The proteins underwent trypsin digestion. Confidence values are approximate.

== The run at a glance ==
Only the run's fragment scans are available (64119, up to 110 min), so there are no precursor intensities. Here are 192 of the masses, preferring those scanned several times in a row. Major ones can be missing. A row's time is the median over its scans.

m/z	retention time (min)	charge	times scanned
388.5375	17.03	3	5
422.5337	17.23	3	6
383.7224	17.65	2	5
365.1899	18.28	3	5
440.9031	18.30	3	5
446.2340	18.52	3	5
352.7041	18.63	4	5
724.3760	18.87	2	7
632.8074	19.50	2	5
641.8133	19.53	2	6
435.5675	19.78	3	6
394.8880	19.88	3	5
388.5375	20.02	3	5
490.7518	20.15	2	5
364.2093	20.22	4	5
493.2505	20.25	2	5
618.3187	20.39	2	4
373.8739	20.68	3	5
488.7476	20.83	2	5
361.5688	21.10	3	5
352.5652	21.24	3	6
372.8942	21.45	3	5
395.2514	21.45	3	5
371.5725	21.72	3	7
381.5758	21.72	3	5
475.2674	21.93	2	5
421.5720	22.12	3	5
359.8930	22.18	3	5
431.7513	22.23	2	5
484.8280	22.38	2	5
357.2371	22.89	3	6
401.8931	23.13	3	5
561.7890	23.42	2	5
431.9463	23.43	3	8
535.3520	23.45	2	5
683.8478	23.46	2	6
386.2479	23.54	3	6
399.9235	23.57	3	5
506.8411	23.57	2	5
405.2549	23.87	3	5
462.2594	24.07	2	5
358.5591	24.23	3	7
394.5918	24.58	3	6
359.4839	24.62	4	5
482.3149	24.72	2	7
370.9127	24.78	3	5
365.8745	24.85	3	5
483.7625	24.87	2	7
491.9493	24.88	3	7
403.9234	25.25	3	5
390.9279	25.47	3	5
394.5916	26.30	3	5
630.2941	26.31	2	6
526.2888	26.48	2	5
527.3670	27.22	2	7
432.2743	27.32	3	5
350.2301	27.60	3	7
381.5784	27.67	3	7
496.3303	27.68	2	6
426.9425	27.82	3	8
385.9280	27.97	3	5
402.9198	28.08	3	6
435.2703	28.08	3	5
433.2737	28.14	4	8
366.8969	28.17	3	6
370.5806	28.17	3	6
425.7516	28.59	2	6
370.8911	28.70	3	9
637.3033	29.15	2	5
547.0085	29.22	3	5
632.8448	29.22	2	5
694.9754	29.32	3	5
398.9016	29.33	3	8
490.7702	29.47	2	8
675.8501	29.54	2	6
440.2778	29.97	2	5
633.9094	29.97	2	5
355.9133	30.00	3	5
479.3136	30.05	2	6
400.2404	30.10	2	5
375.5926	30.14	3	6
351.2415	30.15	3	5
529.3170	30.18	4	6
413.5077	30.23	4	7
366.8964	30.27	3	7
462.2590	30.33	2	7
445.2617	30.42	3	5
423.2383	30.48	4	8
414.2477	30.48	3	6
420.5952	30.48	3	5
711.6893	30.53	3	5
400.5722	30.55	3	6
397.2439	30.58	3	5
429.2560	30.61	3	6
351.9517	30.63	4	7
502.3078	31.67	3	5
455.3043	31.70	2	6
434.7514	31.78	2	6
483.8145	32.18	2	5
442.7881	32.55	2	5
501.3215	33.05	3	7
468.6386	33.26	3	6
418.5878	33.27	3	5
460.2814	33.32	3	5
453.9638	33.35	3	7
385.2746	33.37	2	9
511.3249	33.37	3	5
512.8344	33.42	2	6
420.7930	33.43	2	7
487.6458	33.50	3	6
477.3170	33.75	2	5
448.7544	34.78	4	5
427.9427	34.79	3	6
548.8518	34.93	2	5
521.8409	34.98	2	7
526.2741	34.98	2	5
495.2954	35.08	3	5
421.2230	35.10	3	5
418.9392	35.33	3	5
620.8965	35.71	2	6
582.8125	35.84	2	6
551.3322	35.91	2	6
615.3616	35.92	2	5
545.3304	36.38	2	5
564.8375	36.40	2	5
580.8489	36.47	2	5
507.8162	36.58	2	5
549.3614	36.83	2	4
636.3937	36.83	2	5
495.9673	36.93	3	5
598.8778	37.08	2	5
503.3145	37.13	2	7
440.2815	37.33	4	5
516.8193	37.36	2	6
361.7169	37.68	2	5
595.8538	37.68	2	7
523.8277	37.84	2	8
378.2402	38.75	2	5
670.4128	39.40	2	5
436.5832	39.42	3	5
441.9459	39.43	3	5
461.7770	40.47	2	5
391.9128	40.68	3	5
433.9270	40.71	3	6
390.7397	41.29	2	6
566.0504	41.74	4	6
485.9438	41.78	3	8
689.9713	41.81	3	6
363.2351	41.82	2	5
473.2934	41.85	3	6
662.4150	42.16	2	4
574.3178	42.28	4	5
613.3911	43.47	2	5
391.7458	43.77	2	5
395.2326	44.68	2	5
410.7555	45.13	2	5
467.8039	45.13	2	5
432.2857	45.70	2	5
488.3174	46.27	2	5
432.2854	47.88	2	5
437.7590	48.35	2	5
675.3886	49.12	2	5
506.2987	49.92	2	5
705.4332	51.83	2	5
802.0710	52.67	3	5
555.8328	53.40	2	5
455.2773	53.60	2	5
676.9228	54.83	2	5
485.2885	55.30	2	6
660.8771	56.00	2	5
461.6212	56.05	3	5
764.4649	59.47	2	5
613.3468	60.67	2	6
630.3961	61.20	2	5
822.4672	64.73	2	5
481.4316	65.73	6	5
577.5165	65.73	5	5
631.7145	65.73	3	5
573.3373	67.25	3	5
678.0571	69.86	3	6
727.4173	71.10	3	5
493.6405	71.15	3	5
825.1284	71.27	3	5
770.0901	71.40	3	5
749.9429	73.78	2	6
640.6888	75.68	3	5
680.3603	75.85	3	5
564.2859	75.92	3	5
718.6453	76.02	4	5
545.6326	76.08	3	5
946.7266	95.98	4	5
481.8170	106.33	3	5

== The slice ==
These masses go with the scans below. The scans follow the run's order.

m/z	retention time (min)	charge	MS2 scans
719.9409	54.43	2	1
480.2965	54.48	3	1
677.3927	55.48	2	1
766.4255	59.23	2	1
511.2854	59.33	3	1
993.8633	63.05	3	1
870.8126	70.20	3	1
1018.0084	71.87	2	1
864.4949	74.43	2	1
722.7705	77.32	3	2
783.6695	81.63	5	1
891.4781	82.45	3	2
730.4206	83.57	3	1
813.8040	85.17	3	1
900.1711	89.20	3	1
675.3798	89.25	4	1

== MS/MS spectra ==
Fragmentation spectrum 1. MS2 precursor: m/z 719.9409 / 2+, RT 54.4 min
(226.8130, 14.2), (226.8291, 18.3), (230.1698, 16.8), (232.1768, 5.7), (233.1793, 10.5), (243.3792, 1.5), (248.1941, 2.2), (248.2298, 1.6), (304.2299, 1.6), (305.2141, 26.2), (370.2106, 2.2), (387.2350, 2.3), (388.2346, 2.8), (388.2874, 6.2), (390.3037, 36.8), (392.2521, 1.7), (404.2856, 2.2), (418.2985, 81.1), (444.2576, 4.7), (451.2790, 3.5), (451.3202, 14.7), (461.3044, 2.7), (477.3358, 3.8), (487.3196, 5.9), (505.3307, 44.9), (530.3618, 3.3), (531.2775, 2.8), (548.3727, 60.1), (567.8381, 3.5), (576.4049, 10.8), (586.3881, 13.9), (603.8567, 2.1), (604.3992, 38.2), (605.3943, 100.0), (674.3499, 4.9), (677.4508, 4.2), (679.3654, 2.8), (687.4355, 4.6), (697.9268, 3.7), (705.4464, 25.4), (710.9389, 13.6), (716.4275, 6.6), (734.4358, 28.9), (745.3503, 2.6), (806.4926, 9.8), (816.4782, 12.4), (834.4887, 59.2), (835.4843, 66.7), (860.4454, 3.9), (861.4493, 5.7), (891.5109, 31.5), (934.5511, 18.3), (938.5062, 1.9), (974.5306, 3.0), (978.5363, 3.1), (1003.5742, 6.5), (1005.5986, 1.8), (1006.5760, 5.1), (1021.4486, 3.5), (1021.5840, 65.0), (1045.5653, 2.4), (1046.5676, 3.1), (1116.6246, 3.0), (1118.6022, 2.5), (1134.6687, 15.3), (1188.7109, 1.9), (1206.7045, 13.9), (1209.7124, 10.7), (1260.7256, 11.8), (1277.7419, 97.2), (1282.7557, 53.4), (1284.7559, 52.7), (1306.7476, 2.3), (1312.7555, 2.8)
Peaks accounted for: 451.32 y1+ +K[+304.2071] | 548.37 y2+ +P | 605.39 y3+ +G | 734.44 y4+ +E | 835.48 y5+ +T | 934.55 y6+ +V | 1021.58 y7+ +S | 418.30 b1+ +[+304.2071]-I | 505.33 b2+ +S | 604.40 b3+ +V | 705.45 b4+ +T | 834.49 b5+ +E | 891.51 b6+ +G | 530.36 y2-H2O+ | 716.43 y4-H2O+ | 1003.57 y7-H2O+ | 487.32 b2-H2O+ | 586.39 b3-H2O+ | 687.44 b4-H2O+ | 816.48 b5-H2O+ | 390.30 a1+ | 477.34 a2+ | 576.40 a3+ | 677.45 a4+ | 806.49 a5+ | 710.94 precursor-H2O++ | 305.21 whole tag
Ranking:
1. [+304.2071]-ISVTEGPK[+304.2071] (0.99)

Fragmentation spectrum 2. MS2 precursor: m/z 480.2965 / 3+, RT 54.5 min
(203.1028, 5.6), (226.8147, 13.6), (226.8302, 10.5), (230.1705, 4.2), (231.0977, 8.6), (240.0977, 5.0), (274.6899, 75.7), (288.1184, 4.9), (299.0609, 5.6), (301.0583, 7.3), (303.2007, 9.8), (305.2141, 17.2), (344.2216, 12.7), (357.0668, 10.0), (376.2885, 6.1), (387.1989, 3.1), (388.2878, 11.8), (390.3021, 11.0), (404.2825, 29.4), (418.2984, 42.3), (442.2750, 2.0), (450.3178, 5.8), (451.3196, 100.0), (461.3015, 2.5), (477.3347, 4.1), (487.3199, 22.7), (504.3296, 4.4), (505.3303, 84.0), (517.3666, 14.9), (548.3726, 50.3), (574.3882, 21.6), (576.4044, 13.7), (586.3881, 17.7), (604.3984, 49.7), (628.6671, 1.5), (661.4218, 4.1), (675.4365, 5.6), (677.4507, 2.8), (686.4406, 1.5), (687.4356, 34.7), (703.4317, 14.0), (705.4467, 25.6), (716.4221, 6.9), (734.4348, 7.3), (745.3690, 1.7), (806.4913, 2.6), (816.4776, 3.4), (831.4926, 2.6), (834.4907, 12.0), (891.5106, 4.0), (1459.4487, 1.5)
Same neutral mass as scan 1, in a different charge state and at about the same time. The peaks in common include scan 1's b2+, b3+, b4+, b5+, b6+, y1+, y2+ and y4+.
Peaks accounted for: 451.32 y1+ +K[+304.2071] | 548.37 y2+ +P | 274.69 y2++ | 303.20 y3++ +G | 734.43 y4+ +E | 418.30 b1+ +[+304.2071]-I | 505.33 b2+ +S | 604.40 b3+ +V | 705.45 b4+ +T | 834.49 b5+ +E | 891.51 b6+ +G | 716.42 y4-H2O+ | 487.32 b2-H2O+ | 586.39 b3-H2O+ | 687.44 b4-H2O+ | 816.48 b5-H2O+ | 390.30 a1+ | 477.33 a2+ | 576.40 a3+ | 677.45 a4+ | 806.49 a5+ | 203.10 internal-TE-CO | 231.10 internal-TE | 288.12 internal-TEG | 305.21 whole tag
Ranking:
1. [+304.2071]-ISVTEGPK[+304.2071] (0.99)

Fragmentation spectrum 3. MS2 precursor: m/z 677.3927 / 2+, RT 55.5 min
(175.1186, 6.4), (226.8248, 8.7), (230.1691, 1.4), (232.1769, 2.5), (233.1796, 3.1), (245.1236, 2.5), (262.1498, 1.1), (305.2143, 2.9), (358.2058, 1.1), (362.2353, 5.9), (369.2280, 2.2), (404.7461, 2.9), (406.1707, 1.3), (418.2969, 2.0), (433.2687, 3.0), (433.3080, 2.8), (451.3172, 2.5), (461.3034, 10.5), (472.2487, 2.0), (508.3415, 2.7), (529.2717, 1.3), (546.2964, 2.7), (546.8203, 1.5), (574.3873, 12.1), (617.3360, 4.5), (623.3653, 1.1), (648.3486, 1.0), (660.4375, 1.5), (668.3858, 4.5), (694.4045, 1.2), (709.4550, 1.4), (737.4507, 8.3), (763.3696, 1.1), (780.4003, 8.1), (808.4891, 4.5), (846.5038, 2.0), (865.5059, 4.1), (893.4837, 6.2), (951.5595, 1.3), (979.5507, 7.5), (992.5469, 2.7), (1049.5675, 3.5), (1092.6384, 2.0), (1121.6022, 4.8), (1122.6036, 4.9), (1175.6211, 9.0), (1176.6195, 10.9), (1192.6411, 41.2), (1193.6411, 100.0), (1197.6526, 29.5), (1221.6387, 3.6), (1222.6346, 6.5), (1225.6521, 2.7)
Peaks accounted for: 175.12 y1+ +R | 262.15 y2+ +S | 546.30 y5+ +GNL | 617.34 y6+ +A | 780.40 y7+ +Y | 893.48 y8+ +I | 992.55 y9+ +V | 362.24 b1+ +[+304.2071]-G | 461.30 b2+ +V | 574.39 b3+ +I | 737.45 b4+ +Y | 808.49 b5+ +A | 865.51 b6+ +G | 979.55 b7+ +N | 1092.64 b8+ +L | 245.12 y2-NH3+ | 358.21 y3-NH3+ | 472.25 y4-NH3+ | 529.27 y5-NH3+ | 763.37 y7-NH3+ | 433.31 a2+ | 709.46 a4+ | 951.56 a7+ | 668.39 precursor-H2O++ | 406.17 internal-YAGN | 305.21 whole tag
Ranking:
1. [+304.2071]-GVIYAGNLSR (0.99)

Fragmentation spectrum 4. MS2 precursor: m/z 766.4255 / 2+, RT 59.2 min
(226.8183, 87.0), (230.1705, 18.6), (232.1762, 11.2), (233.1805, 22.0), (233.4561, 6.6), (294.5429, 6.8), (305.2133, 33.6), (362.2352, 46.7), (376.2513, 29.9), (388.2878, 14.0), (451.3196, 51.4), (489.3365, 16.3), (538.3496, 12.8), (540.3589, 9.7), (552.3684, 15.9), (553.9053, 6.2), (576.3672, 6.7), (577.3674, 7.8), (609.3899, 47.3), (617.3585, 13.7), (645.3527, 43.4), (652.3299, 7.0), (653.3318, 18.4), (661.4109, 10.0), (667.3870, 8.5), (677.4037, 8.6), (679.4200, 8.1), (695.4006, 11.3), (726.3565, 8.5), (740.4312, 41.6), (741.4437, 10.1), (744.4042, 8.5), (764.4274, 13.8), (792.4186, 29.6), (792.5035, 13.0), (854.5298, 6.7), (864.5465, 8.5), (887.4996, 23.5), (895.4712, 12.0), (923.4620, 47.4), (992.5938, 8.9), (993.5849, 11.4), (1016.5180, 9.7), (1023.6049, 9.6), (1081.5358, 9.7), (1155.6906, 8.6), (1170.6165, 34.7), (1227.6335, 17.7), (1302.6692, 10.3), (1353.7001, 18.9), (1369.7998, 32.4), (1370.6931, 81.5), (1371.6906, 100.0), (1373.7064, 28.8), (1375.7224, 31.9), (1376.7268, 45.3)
Peaks accounted for: 451.32 y1+ +K[+304.2071] | 552.37 y2+ +T | 609.39 y3+ +G | 740.43 y4+ +M | 887.50 y5+ +F | 1170.62 y8+ +PGE | 362.24 b1+ +[+304.2071]-G | 645.35 b4+ +PGE | 792.42 b5+ +F | 923.46 b6+ +M | 1081.54 b8+ +GT | 617.36 a4+ | 764.43 a5+ | 895.47 a6+ | 305.21 whole tag
Ranking:
1. [+304.2071]-GPGEFMGTK[+304.2071] (0.99)

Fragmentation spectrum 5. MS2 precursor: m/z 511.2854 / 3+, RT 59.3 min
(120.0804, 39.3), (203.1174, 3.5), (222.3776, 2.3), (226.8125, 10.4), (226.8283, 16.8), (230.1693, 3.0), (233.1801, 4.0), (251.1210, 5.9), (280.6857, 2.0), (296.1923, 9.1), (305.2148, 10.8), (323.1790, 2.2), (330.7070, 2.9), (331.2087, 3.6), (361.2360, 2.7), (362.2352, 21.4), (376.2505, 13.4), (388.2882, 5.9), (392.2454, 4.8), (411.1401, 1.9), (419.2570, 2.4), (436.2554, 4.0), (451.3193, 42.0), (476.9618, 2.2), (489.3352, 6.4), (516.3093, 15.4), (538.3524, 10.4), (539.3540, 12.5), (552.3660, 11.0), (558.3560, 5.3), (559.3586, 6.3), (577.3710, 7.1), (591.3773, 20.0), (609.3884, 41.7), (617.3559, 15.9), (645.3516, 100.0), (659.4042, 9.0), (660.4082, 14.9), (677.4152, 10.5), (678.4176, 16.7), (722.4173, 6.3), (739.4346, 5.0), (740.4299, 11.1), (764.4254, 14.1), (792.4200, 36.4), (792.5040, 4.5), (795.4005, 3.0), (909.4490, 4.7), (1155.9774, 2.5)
Same neutral mass as scan 4, in a different charge state and at about the same time. The peaks in common include scan 4's b1+, b4+, b5+, y1+, y2+, y3+ and y4+.
Peaks accounted for: 451.32 y1+ +K[+304.2071] | 552.37 y2+ +T | 609.39 y3+ +G | 740.43 y4+ +M | 362.24 b1+ +[+304.2071]-G | 516.31 b3+ +PG | 645.35 b4+ +E | 792.42 b5+ +F | 591.38 y3-H2O+ | 296.19 y3-H2O++ | 722.42 y4-H2O+ | 617.36 a4+ | 764.43 a5+ | 120.08 F immonium | 305.21 whole tag
Ranking:
1. [+304.2071]-GPGEFMGTK[+304.2071] (0.99)

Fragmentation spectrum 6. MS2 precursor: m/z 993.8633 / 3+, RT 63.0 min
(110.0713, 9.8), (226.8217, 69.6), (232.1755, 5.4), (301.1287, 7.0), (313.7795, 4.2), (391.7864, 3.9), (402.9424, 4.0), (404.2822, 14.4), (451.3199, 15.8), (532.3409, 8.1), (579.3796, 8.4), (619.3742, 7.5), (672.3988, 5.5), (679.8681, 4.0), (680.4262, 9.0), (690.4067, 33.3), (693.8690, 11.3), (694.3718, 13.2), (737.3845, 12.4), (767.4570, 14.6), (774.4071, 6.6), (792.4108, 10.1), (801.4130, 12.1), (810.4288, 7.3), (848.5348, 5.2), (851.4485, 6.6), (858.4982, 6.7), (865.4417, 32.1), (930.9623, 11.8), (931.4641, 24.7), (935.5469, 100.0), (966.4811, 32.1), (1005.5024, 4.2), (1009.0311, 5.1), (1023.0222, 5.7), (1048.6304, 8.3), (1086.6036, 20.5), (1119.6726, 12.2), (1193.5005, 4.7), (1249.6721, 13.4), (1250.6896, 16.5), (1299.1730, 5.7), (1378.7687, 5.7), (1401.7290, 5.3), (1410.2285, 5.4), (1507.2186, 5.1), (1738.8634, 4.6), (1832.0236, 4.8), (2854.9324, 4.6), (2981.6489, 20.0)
Peaks accounted for: 451.32 y1+ +K[+304.2071] | 579.38 y2+ +Q | 680.43 y3+ +T | 767.46 y4+ +S | 935.55 y6+ +PA | 1048.63 y7+ +L | 1119.67 y8+ +A | 1378.77 y10+ +QM | 404.28 b1+ +[+304.2071]-V | 532.34 b3+ +GA | 619.37 b4+ +S | 690.41 b5+ +A | 858.50 b7+ +PA | 1086.60 b9+ +ID | 1249.67 b10+ +Y | 693.87 b11++ +H | 737.38 b12++ +S | 801.41 b13++ +Q | 865.44 b14++ +Q | 930.96 b15++ +M | 966.48 b16++ +A | 1023.02 b17++ +L | 672.40 b5-H2O+ | 792.41 b13-H2O++ | 301.13 internal-YH | 110.07 H immonium | 694.37 b11++ 13C | 931.46 b15++ 13C
Ranking:
1. [+304.2071]-VGASAPAIDYHSQQMALPASTQK[+304.2071] (0.99)

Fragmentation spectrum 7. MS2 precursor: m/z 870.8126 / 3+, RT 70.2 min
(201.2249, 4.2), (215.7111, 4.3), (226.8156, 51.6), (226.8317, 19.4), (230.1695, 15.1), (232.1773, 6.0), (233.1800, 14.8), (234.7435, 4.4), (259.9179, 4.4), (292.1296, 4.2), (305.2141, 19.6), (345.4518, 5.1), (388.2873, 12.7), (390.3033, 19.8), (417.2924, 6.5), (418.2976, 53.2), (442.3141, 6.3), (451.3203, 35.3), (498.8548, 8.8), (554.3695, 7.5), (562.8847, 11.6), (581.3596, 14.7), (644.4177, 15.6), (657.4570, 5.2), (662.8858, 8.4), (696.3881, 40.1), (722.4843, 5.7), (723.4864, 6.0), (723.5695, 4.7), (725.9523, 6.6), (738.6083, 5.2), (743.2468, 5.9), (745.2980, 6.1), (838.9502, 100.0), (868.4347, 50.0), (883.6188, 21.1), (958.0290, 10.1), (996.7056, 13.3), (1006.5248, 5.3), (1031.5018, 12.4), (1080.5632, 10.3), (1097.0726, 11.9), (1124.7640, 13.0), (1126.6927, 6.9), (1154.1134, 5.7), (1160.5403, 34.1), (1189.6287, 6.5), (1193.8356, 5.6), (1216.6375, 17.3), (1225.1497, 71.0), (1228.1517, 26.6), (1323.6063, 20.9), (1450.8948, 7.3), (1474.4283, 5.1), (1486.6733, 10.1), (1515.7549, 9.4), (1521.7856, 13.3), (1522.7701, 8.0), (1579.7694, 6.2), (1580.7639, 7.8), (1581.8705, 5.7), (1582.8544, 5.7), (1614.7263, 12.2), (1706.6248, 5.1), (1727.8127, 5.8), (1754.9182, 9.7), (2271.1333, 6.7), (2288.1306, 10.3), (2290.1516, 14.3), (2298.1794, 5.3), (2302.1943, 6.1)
Peaks accounted for: 451.32 y1+ +K[+304.2071] | 883.62 y2+ +K[+304.2071] | 442.31 y2++ | 996.71 y3+ +L | 498.85 y3++ | 1124.76 y4+ +Q | 562.88 y4++ | 644.42 y5++ +Y | 1450.89 y6+ +Y | 725.95 y6++ | 958.03 y10++ | 1097.07 y12++ +YD | 418.30 b1+ +[+304.2071]-I | 581.36 b2+ +Y | 696.39 b3+ +D | 868.43 b5+ +GD | 1031.50 b6+ +Y | 1160.54 b7+ +E | 1323.61 b8+ +Y | 1486.67 b9+ +Y | 1614.73 b10+ +Q | 1727.81 b11+ +L | 1080.56 b12++ +K[+304.2071] | 554.37 y4-NH3++ | 1006.52 y11-H2O++ | 390.30 a1+ | 292.13 internal-YQ | 305.21 whole tag
Ranking:
1. [+304.2071]-IYDGDYEYYQLK[+304.2071]K[+304.2071] (0.99)

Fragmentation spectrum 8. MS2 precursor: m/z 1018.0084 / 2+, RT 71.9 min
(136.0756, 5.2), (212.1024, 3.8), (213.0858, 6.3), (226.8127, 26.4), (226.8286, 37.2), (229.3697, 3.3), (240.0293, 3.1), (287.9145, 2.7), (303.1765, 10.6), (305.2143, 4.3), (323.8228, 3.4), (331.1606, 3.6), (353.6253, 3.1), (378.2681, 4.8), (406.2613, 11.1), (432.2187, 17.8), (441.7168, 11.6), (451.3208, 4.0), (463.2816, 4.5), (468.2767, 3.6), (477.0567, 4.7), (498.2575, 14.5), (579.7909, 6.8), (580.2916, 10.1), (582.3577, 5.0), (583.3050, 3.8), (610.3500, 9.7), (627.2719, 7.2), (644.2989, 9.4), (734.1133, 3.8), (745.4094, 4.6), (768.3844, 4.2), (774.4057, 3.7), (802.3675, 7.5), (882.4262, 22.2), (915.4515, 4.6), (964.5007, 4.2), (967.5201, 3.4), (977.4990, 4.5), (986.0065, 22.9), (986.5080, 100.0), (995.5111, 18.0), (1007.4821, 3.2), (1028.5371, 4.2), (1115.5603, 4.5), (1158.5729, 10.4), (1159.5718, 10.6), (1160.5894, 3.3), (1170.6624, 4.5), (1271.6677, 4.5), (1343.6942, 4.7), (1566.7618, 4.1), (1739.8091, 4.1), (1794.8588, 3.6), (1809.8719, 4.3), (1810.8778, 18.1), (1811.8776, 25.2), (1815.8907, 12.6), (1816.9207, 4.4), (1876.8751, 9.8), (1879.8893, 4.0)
Peaks accounted for: 303.18 y2+ +QR | 432.22 y3+ +E | 644.30 y5+ +PD | 802.37 y7+ +GT | 915.45 y8+ +I | 1028.54 y9+ +L | 1115.56 y10+ +S | 406.26 b1+ +[+304.2071]-T | 463.28 b2+ +G | 610.35 b3+ +F | 1007.48 b6+ +YM[+15.9949]S | 627.27 y5-NH3+ | 378.27 a1+ | 582.36 a3+ | 986.01 precursor-CH4SO++ | 136.08 Y immonium | 305.21 whole tag
Ranking:
1. [+304.2071]-TGFYM[+15.9949]SLIGTPDEQR (0.99)

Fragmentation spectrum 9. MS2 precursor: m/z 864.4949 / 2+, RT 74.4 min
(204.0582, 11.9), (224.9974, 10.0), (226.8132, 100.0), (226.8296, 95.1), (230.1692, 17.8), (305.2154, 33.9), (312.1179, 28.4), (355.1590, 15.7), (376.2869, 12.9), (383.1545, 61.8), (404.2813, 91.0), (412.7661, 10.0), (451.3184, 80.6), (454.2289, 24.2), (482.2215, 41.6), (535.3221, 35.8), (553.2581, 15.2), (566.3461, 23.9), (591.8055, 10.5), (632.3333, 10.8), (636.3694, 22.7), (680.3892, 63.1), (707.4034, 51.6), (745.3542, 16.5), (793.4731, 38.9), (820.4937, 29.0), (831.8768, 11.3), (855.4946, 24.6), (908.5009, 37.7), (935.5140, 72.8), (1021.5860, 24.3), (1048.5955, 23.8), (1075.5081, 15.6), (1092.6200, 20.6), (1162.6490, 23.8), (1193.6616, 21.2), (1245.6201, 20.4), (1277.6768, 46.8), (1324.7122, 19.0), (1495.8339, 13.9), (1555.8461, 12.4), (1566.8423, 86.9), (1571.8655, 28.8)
Peaks accounted for: 451.32 y1+ +K[+304.2071] | 566.35 y2+ +D | 680.39 y3+ +N | 793.47 y4+ +I | 908.50 y5+ +D | 1021.59 y6+ +L | 1092.62 y7+ +A | 1193.66 y8+ +T | 1324.71 y9+ +M | 404.28 b1+ +[+304.2071]-V | 535.32 b2+ +M | 636.37 b3+ +T | 707.40 b4+ +A | 820.49 b5+ +L | 935.51 b6+ +D | 1048.60 b7+ +I | 1162.65 b8+ +N | 1277.68 b9+ +D | 376.29 a1+ | 855.49 precursor-H2O++ | 305.22 whole tag
Ranking:
1. [+304.2071]-VMTALDINDK[+304.2071] (0.99)

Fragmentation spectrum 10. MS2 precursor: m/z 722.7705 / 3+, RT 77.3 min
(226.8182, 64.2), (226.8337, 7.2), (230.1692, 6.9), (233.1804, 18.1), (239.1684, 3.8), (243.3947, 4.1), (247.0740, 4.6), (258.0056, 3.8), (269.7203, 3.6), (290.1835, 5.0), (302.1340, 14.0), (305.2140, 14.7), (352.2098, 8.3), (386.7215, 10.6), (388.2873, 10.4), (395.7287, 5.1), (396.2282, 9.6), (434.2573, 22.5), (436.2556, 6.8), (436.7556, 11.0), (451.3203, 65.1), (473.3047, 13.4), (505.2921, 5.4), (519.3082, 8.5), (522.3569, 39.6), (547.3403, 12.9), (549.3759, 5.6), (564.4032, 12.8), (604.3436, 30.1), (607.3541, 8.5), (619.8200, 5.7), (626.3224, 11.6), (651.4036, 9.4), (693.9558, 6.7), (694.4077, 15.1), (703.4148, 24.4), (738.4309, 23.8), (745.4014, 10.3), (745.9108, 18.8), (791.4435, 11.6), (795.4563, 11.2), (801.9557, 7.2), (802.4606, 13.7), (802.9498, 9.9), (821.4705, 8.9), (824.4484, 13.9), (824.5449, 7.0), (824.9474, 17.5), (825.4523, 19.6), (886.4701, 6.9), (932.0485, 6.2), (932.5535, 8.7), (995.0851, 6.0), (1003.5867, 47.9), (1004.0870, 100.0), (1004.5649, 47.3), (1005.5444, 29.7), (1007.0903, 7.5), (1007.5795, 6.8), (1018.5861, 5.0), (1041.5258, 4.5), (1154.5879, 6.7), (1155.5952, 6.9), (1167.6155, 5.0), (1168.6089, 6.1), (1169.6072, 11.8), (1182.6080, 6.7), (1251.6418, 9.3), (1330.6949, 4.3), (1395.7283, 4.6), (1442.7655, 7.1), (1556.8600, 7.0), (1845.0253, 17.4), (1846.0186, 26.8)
Peaks accounted for: 451.32 y1+ +K[+304.2071] | 564.40 y2+ +I | 824.54 y4+ +FI | 434.26 b1+ +[+304.2071]-E | 505.29 b2+ +A | 607.35 b5++ +FEK[+304.2071] | 745.40 b7++ +EF | 801.96 b8++ +I | 305.21 whole tag | 802.46 b8++ 13C
Ranking:
1. [+304.2071]-EAFEK[+304.2071]EFIIK[+304.2071] (0.90)

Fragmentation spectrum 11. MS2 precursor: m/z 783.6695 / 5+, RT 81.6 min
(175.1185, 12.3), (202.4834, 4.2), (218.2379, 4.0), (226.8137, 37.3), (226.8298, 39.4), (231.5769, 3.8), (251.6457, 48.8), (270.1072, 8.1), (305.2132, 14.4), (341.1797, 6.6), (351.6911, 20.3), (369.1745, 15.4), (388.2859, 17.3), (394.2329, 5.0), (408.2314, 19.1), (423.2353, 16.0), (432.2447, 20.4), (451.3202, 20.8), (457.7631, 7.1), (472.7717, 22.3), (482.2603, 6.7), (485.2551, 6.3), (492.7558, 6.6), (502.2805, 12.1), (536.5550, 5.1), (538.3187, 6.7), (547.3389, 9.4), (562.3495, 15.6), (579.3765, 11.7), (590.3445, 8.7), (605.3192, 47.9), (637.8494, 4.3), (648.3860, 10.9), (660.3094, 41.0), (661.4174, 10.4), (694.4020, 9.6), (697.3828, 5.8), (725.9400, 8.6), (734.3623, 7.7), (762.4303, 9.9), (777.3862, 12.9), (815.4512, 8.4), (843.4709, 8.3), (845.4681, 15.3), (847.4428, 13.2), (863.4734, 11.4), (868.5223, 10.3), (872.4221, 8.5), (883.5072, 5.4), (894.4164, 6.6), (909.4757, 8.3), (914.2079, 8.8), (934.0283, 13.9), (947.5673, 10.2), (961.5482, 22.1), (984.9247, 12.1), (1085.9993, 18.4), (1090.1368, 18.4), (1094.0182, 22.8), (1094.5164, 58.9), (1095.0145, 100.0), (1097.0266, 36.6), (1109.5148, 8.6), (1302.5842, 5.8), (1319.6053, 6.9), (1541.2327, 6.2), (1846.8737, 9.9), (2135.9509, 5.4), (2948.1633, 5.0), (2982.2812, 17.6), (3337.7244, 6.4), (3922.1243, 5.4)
Peaks accounted for: 451.32 y1+ +K[+304.2071] | 579.38 y2+ +Q | 694.40 y3+ +D | 843.47 y9++ | 1090.14 y14++ | 914.21 y16+++ +EK[+304.2071] | 984.92 y18+++ +IV | 547.34 b2+ +[+304.2071]-EI | 648.39 b3+ +T | 762.43 b4+ +N | 863.47 b5+ +T | 868.52 b10++ | 562.35 y2-NH3+ | 934.03 y11-NH3++ | 845.47 b5-H2O+ | 305.21 whole tag
Ranking:
1. [+304.2071]-EITNTVIVEK[+304.2071]PVVVVK[+304.2071]EESTIDQK[+304.2071] (0.90)
Likely also present: [+304.2071]-GENPLVDSYSAFFDNGRR, charge 3, m/z 783.39; its peaks: 175.12 y1+ | 502.28 y4+ | 605.32 b3+ | 815.45 b5+ | 1319.61 y11+ | 1846.87 b14+

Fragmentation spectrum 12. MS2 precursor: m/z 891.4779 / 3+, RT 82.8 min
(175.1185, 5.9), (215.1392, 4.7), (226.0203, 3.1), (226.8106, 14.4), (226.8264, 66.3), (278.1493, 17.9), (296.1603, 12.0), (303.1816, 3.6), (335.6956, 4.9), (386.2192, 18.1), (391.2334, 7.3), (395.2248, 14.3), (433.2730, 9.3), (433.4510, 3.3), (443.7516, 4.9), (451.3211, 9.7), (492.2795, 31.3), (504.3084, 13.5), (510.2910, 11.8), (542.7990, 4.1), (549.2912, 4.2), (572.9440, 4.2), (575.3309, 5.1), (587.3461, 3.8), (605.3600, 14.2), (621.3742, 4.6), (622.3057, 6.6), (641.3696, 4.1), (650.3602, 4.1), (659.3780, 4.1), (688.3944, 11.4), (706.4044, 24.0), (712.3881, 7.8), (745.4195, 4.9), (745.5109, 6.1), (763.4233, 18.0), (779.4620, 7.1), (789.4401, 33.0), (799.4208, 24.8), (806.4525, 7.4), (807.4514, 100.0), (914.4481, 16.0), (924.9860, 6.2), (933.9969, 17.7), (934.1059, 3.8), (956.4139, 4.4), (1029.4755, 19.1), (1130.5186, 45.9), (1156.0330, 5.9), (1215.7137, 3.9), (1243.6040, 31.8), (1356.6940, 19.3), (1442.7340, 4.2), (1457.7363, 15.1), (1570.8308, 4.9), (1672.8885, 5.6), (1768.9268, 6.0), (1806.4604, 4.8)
Peaks accounted for: 175.12 y1+ +R | 575.33 y4+ +WTL | 712.39 y5+ +H | 799.42 y6+ +S | 914.45 y7+ +D | 1029.48 y8+ +D | 1130.52 y9+ +T | 1243.60 y10+ +I | 622.31 y10++ | 1356.69 y11+ +L | 1457.74 y12+ +T | 1570.83 y13+ +L | 1768.93 y15+ +PT | 433.27 b1+ +[+304.2071]-Q | 504.31 b2+ +A | 605.36 b3+ +T | 706.40 b4+ +T | 807.45 b5+ +T | 924.99 y16-NH3++ | 587.35 b3-H2O+ | 688.39 b4-H2O+ | 789.44 b5-H2O+ | 779.46 a5+ | 215.14 internal-TL | 278.15 internal-TPP-H2O | 296.16 internal-TPP | 510.29 internal-PPTLT
Ranking:
1. [+304.2071]-QATTTPPTLTLITDDSHWTLR (0.99)

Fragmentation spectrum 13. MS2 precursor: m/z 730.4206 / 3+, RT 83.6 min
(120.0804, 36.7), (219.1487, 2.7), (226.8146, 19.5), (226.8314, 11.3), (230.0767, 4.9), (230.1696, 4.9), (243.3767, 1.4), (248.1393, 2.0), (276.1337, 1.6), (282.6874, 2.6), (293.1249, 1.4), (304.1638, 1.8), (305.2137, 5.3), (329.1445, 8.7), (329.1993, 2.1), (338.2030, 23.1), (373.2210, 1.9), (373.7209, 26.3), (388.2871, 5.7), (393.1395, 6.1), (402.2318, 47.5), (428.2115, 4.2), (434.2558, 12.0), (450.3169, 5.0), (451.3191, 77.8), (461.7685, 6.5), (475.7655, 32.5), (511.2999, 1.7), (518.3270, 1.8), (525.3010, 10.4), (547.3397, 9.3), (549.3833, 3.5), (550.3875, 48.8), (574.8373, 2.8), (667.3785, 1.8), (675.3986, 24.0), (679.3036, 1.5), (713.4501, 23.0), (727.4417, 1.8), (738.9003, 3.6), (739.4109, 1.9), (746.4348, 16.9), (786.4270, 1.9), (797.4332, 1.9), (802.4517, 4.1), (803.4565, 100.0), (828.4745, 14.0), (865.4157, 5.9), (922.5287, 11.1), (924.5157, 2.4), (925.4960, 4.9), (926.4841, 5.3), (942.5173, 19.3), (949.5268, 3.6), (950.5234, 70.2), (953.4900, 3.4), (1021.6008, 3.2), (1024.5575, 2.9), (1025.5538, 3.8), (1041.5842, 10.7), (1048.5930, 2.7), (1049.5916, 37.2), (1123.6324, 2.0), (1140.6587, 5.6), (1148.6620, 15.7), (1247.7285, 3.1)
Peaks accounted for: 451.32 y1+ +K[+304.2071] | 550.39 y2+ +V | 713.45 y3+ +Y | 828.47 y4+ +D | 942.52 y5+ +N | 1041.58 y6+ +V | 1140.66 y7+ +V | 434.26 b1+ +[+304.2071]-E | 547.34 b2+ +L | 675.40 b3+ +Q | 746.43 b4+ +A | 803.46 b5+ +G | 950.52 b6+ +F | 1049.59 b7+ +V | 1148.66 b8+ +V | 1247.73 b9+ +V | 924.52 y5-H2O+ | 925.50 y5-NH3+ | 1024.56 y6-NH3+ | 1123.63 y7-NH3+ | 786.43 b5-NH3+ | 922.53 a6+ | 1021.60 a7+ | 230.08 internal-ND | 276.13 internal-AGF | 304.16 internal-GFV | 329.14 internal-VND | 393.14 internal-NDY | 428.21 internal-VVND | 120.08 F immonium | 305.21 whole tag
Ranking:
1. [+304.2071]-ELQAGFVVVNDYVK[+304.2071] (0.99)

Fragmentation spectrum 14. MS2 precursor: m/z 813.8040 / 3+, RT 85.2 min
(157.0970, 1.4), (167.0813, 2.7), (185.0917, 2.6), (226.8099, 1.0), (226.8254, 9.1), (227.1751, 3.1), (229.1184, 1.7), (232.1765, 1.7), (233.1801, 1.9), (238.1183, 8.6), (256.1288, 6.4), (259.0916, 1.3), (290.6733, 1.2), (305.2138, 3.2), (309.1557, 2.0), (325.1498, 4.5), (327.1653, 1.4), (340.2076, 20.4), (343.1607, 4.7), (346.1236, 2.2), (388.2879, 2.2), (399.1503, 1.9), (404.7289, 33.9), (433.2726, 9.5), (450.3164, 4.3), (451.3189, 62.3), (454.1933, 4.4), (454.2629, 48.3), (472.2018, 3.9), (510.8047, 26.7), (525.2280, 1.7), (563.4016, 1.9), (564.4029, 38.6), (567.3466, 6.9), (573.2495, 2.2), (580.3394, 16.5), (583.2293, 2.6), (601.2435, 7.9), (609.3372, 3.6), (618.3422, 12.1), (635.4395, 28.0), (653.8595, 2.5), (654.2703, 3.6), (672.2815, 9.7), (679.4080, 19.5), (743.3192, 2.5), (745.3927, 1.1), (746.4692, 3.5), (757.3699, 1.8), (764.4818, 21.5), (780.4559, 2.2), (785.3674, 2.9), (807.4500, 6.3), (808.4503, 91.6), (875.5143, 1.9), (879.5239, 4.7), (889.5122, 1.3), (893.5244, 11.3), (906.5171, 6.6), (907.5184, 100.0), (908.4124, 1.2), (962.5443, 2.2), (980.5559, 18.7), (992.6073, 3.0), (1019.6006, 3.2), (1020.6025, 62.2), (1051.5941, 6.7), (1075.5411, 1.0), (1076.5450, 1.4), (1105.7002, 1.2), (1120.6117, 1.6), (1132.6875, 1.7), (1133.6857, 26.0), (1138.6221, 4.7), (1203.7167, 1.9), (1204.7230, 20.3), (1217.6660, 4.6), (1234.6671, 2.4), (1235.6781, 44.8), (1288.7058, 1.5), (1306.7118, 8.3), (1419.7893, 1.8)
Peaks accounted for: 451.32 y1+ +K[+304.2071] | 564.40 y2+ +L | 635.44 y3+ +A | 764.48 y4+ +E | 893.52 y5+ +E | 980.56 y6+ +S | 1051.59 y7+ +A | 1138.62 y8+ +S | 1235.68 y9+ +P | 618.34 y9++ | 1306.71 y10+ +A | 653.86 y10++ | 1419.79 y11+ +I | 433.27 b1+ +[+304.2071]-Q | 580.34 b2+ +F | 679.41 b3+ +V | 808.45 b4+ +E | 907.52 b5+ +V | 1020.60 b6+ +I | 1133.69 b7+ +I | 1204.72 b8+ +A | 746.47 y4-H2O+ | 875.51 y5-H2O+ | 962.54 y6-H2O+ | 1120.61 y8-H2O+ | 1217.67 y9-H2O+ | 609.34 y9-H2O++ | 1288.71 y10-H2O+ | 889.51 b5-H2O+ | 780.46 a4+ | 879.52 a5+ | 992.61 a6+ | 157.10 internal-PS-CO | 167.08 internal-PS-H2O | 185.09 internal-PS | 227.18 internal-II | 229.12 internal-VE | 238.12 internal-APS-H2O | 256.13 internal-APS | 259.09 internal-EE | 327.17 internal-APSA | 343.16 internal-PSAS | 346.12 internal-SEE | 472.20 internal-PSASE | 601.24 internal-PSASEE | 305.21 whole tag
Ranking:
1. [+304.2071]-QFVEVIIAPSASEEALK[+304.2071] (0.99)

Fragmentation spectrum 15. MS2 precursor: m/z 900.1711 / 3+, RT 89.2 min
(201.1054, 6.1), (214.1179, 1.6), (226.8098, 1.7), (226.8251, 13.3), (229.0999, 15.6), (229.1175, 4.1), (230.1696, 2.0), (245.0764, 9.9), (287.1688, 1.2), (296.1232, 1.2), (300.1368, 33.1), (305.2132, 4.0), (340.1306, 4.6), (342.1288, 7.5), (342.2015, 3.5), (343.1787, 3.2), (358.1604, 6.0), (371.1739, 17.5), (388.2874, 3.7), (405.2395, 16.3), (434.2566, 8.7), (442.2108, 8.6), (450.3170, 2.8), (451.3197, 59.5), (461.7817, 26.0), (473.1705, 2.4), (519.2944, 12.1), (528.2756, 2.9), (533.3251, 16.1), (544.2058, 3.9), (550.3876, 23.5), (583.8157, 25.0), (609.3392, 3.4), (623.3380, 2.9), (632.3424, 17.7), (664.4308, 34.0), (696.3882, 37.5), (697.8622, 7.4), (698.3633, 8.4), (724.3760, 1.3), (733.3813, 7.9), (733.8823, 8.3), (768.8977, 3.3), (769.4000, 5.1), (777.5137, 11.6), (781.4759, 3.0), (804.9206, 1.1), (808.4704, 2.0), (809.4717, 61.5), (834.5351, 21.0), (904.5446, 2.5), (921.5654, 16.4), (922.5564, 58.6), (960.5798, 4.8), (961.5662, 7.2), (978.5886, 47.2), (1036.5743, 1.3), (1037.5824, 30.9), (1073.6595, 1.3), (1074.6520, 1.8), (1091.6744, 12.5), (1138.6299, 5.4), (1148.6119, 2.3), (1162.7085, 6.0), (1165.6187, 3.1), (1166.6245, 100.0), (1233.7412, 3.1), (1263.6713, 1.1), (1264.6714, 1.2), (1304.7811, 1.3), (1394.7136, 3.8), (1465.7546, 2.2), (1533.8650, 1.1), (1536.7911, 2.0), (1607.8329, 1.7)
Peaks accounted for: 451.32 y1+ +K[+304.2071] | 550.39 y2+ +V | 664.43 y3+ +N | 777.51 y4+ +L | 834.54 y5+ +G | 921.57 y6+ +S | 978.59 y7+ +G | 1091.67 y8+ +I | 1162.71 y9+ +A | 1233.74 y10+ +A | 1304.78 y11+ +A | 434.26 b1+ +[+304.2071]-E | 533.33 b2+ +V | 696.39 b3+ +Y | 809.47 b4+ +L | 922.56 b5+ +I | 1037.58 b6+ +D | 1166.62 b7+ +E | 1263.67 b8+ +P | 1394.71 b9+ +M | 1465.75 b10+ +A | 1536.79 b11+ +A | 1607.83 b12+ +A | 960.58 y7-H2O+ | 961.57 y7-NH3+ | 1073.66 y8-H2O+ | 1074.65 y8-NH3+ | 904.54 b5-H2O+ | 1148.61 b7-H2O+ | 781.48 a4+ | 1138.63 a7+ | 201.11 internal-PM-CO | 214.12 internal-NV | 229.10 internal-PM | 229.12 internal-ID | 245.08 internal-DE | 300.14 internal-PMA | 342.13 internal-DEP | 342.20 internal-LID | 358.16 internal-IDE | 371.17 internal-PMAA | 442.21 internal-PMAAA | 473.17 internal-DEPM | 305.21 whole tag | 1264.67 b8+ 13C
Ranking:
1. [+304.2071]-EVYLIDEPMAAAIGSGLNVK[+304.2071] (0.99)

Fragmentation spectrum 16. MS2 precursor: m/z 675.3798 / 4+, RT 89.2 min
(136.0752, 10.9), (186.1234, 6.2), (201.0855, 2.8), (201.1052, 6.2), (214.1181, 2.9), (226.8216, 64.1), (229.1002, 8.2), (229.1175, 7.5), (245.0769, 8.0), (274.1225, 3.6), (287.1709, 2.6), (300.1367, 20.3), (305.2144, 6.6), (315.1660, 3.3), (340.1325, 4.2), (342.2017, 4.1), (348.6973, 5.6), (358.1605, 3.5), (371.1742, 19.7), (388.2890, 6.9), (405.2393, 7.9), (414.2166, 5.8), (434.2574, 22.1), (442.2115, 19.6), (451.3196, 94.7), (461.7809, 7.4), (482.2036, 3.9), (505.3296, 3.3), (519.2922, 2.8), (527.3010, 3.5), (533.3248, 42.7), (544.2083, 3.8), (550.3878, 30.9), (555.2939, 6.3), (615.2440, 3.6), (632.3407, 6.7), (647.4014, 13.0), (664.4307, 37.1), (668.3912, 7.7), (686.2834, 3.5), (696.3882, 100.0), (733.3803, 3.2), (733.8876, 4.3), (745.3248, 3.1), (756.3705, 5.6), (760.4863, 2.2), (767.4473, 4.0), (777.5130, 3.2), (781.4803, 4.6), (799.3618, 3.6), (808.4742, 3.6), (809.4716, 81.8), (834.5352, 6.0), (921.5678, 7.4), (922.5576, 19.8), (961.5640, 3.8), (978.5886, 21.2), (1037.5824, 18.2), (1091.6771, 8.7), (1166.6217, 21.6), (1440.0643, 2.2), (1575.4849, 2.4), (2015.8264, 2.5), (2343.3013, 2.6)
The same neutral mass as scan 15, in a different charge state and at about the same time. The peaks in common include scan 15's y1+, y2+, y3+, y4+, y5+, y6+, y7+ and y8+.
Peaks accounted for: 451.32 y1+ +K[+304.2071] | 550.39 y2+ +V | 664.43 y3+ +N | 777.51 y4+ +L | 834.54 y5+ +G | 921.57 y6+ +S | 978.59 y7+ +G | 1091.68 y8+ +I | 434.26 b1+ +[+304.2071]-E | 533.32 b2+ +V | 696.39 b3+ +Y | 809.47 b4+ +L | 922.56 b5+ +I | 1037.58 b6+ +D | 1166.62 b7+ +E | 647.40 y3-NH3+ | 760.49 y4-NH3+ | 961.56 y7-NH3+ | 505.33 a2+ | 668.39 a3+ | 781.48 a4+ | 186.12 internal-NV-CO | 201.11 internal-PM-CO | 214.12 internal-NV | 229.10 internal-PM | 229.12 internal-ID | 245.08 internal-DE | 274.12 internal-MAA | 300.14 internal-PMA | 315.17 internal-IGSG | 342.20 internal-LID | 358.16 internal-IDE | 371.17 internal-PMAA | 442.21 internal-PMAAA | 555.29 internal-PMAAAI | 136.08 Y immonium | 305.21 whole tag
Ranking:
1. [+304.2071]-EVYLIDEPMAAAIGSGLNVK[+304.2071] (0.99)

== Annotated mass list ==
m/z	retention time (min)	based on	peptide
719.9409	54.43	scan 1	[+304.2071]-ISVTEGPK[+304.2071]
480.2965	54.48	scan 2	[+304.2071]-ISVTEGPK[+304.2071]
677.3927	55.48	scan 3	[+304.2071]-GVIYAGNLSR
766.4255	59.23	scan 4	[+304.2071]-GPGEFMGTK[+304.2071]
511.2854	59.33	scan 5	[+304.2071]-GPGEFMGTK[+304.2071]
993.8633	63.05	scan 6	[+304.2071]-VGASAPAIDYHSQQMALPASTQK[+304.2071]
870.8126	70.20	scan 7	[+304.2071]-IYDGDYEYYQLK[+304.2071]K[+304.2071]
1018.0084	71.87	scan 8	[+304.2071]-TGFYM[+15.9949]SLIGTPDEQR
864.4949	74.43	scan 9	[+304.2071]-VMTALDINDK[+304.2071]
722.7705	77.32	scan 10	[+304.2071]-EAFEK[+304.2071]EFIIK[+304.2071]
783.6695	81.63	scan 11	[+304.2071]-EITNTVIVEK[+304.2071]PVVVVK[+304.2071]EESTIDQK[+304.2071]
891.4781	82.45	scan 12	[+304.2071]-QATTTPPTLTLITDDSHWTLR
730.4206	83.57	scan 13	[+304.2071]-ELQAGFVVVNDYVK[+304.2071]
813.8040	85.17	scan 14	[+304.2071]-QFVEVIIAPSASEEALK[+304.2071]
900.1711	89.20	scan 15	[+304.2071]-EVYLIDEPMAAAIGSGLNVK[+304.2071]
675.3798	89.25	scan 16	[+304.2071]-EVYLIDEPMAAAIGSGLNVK[+304.2071]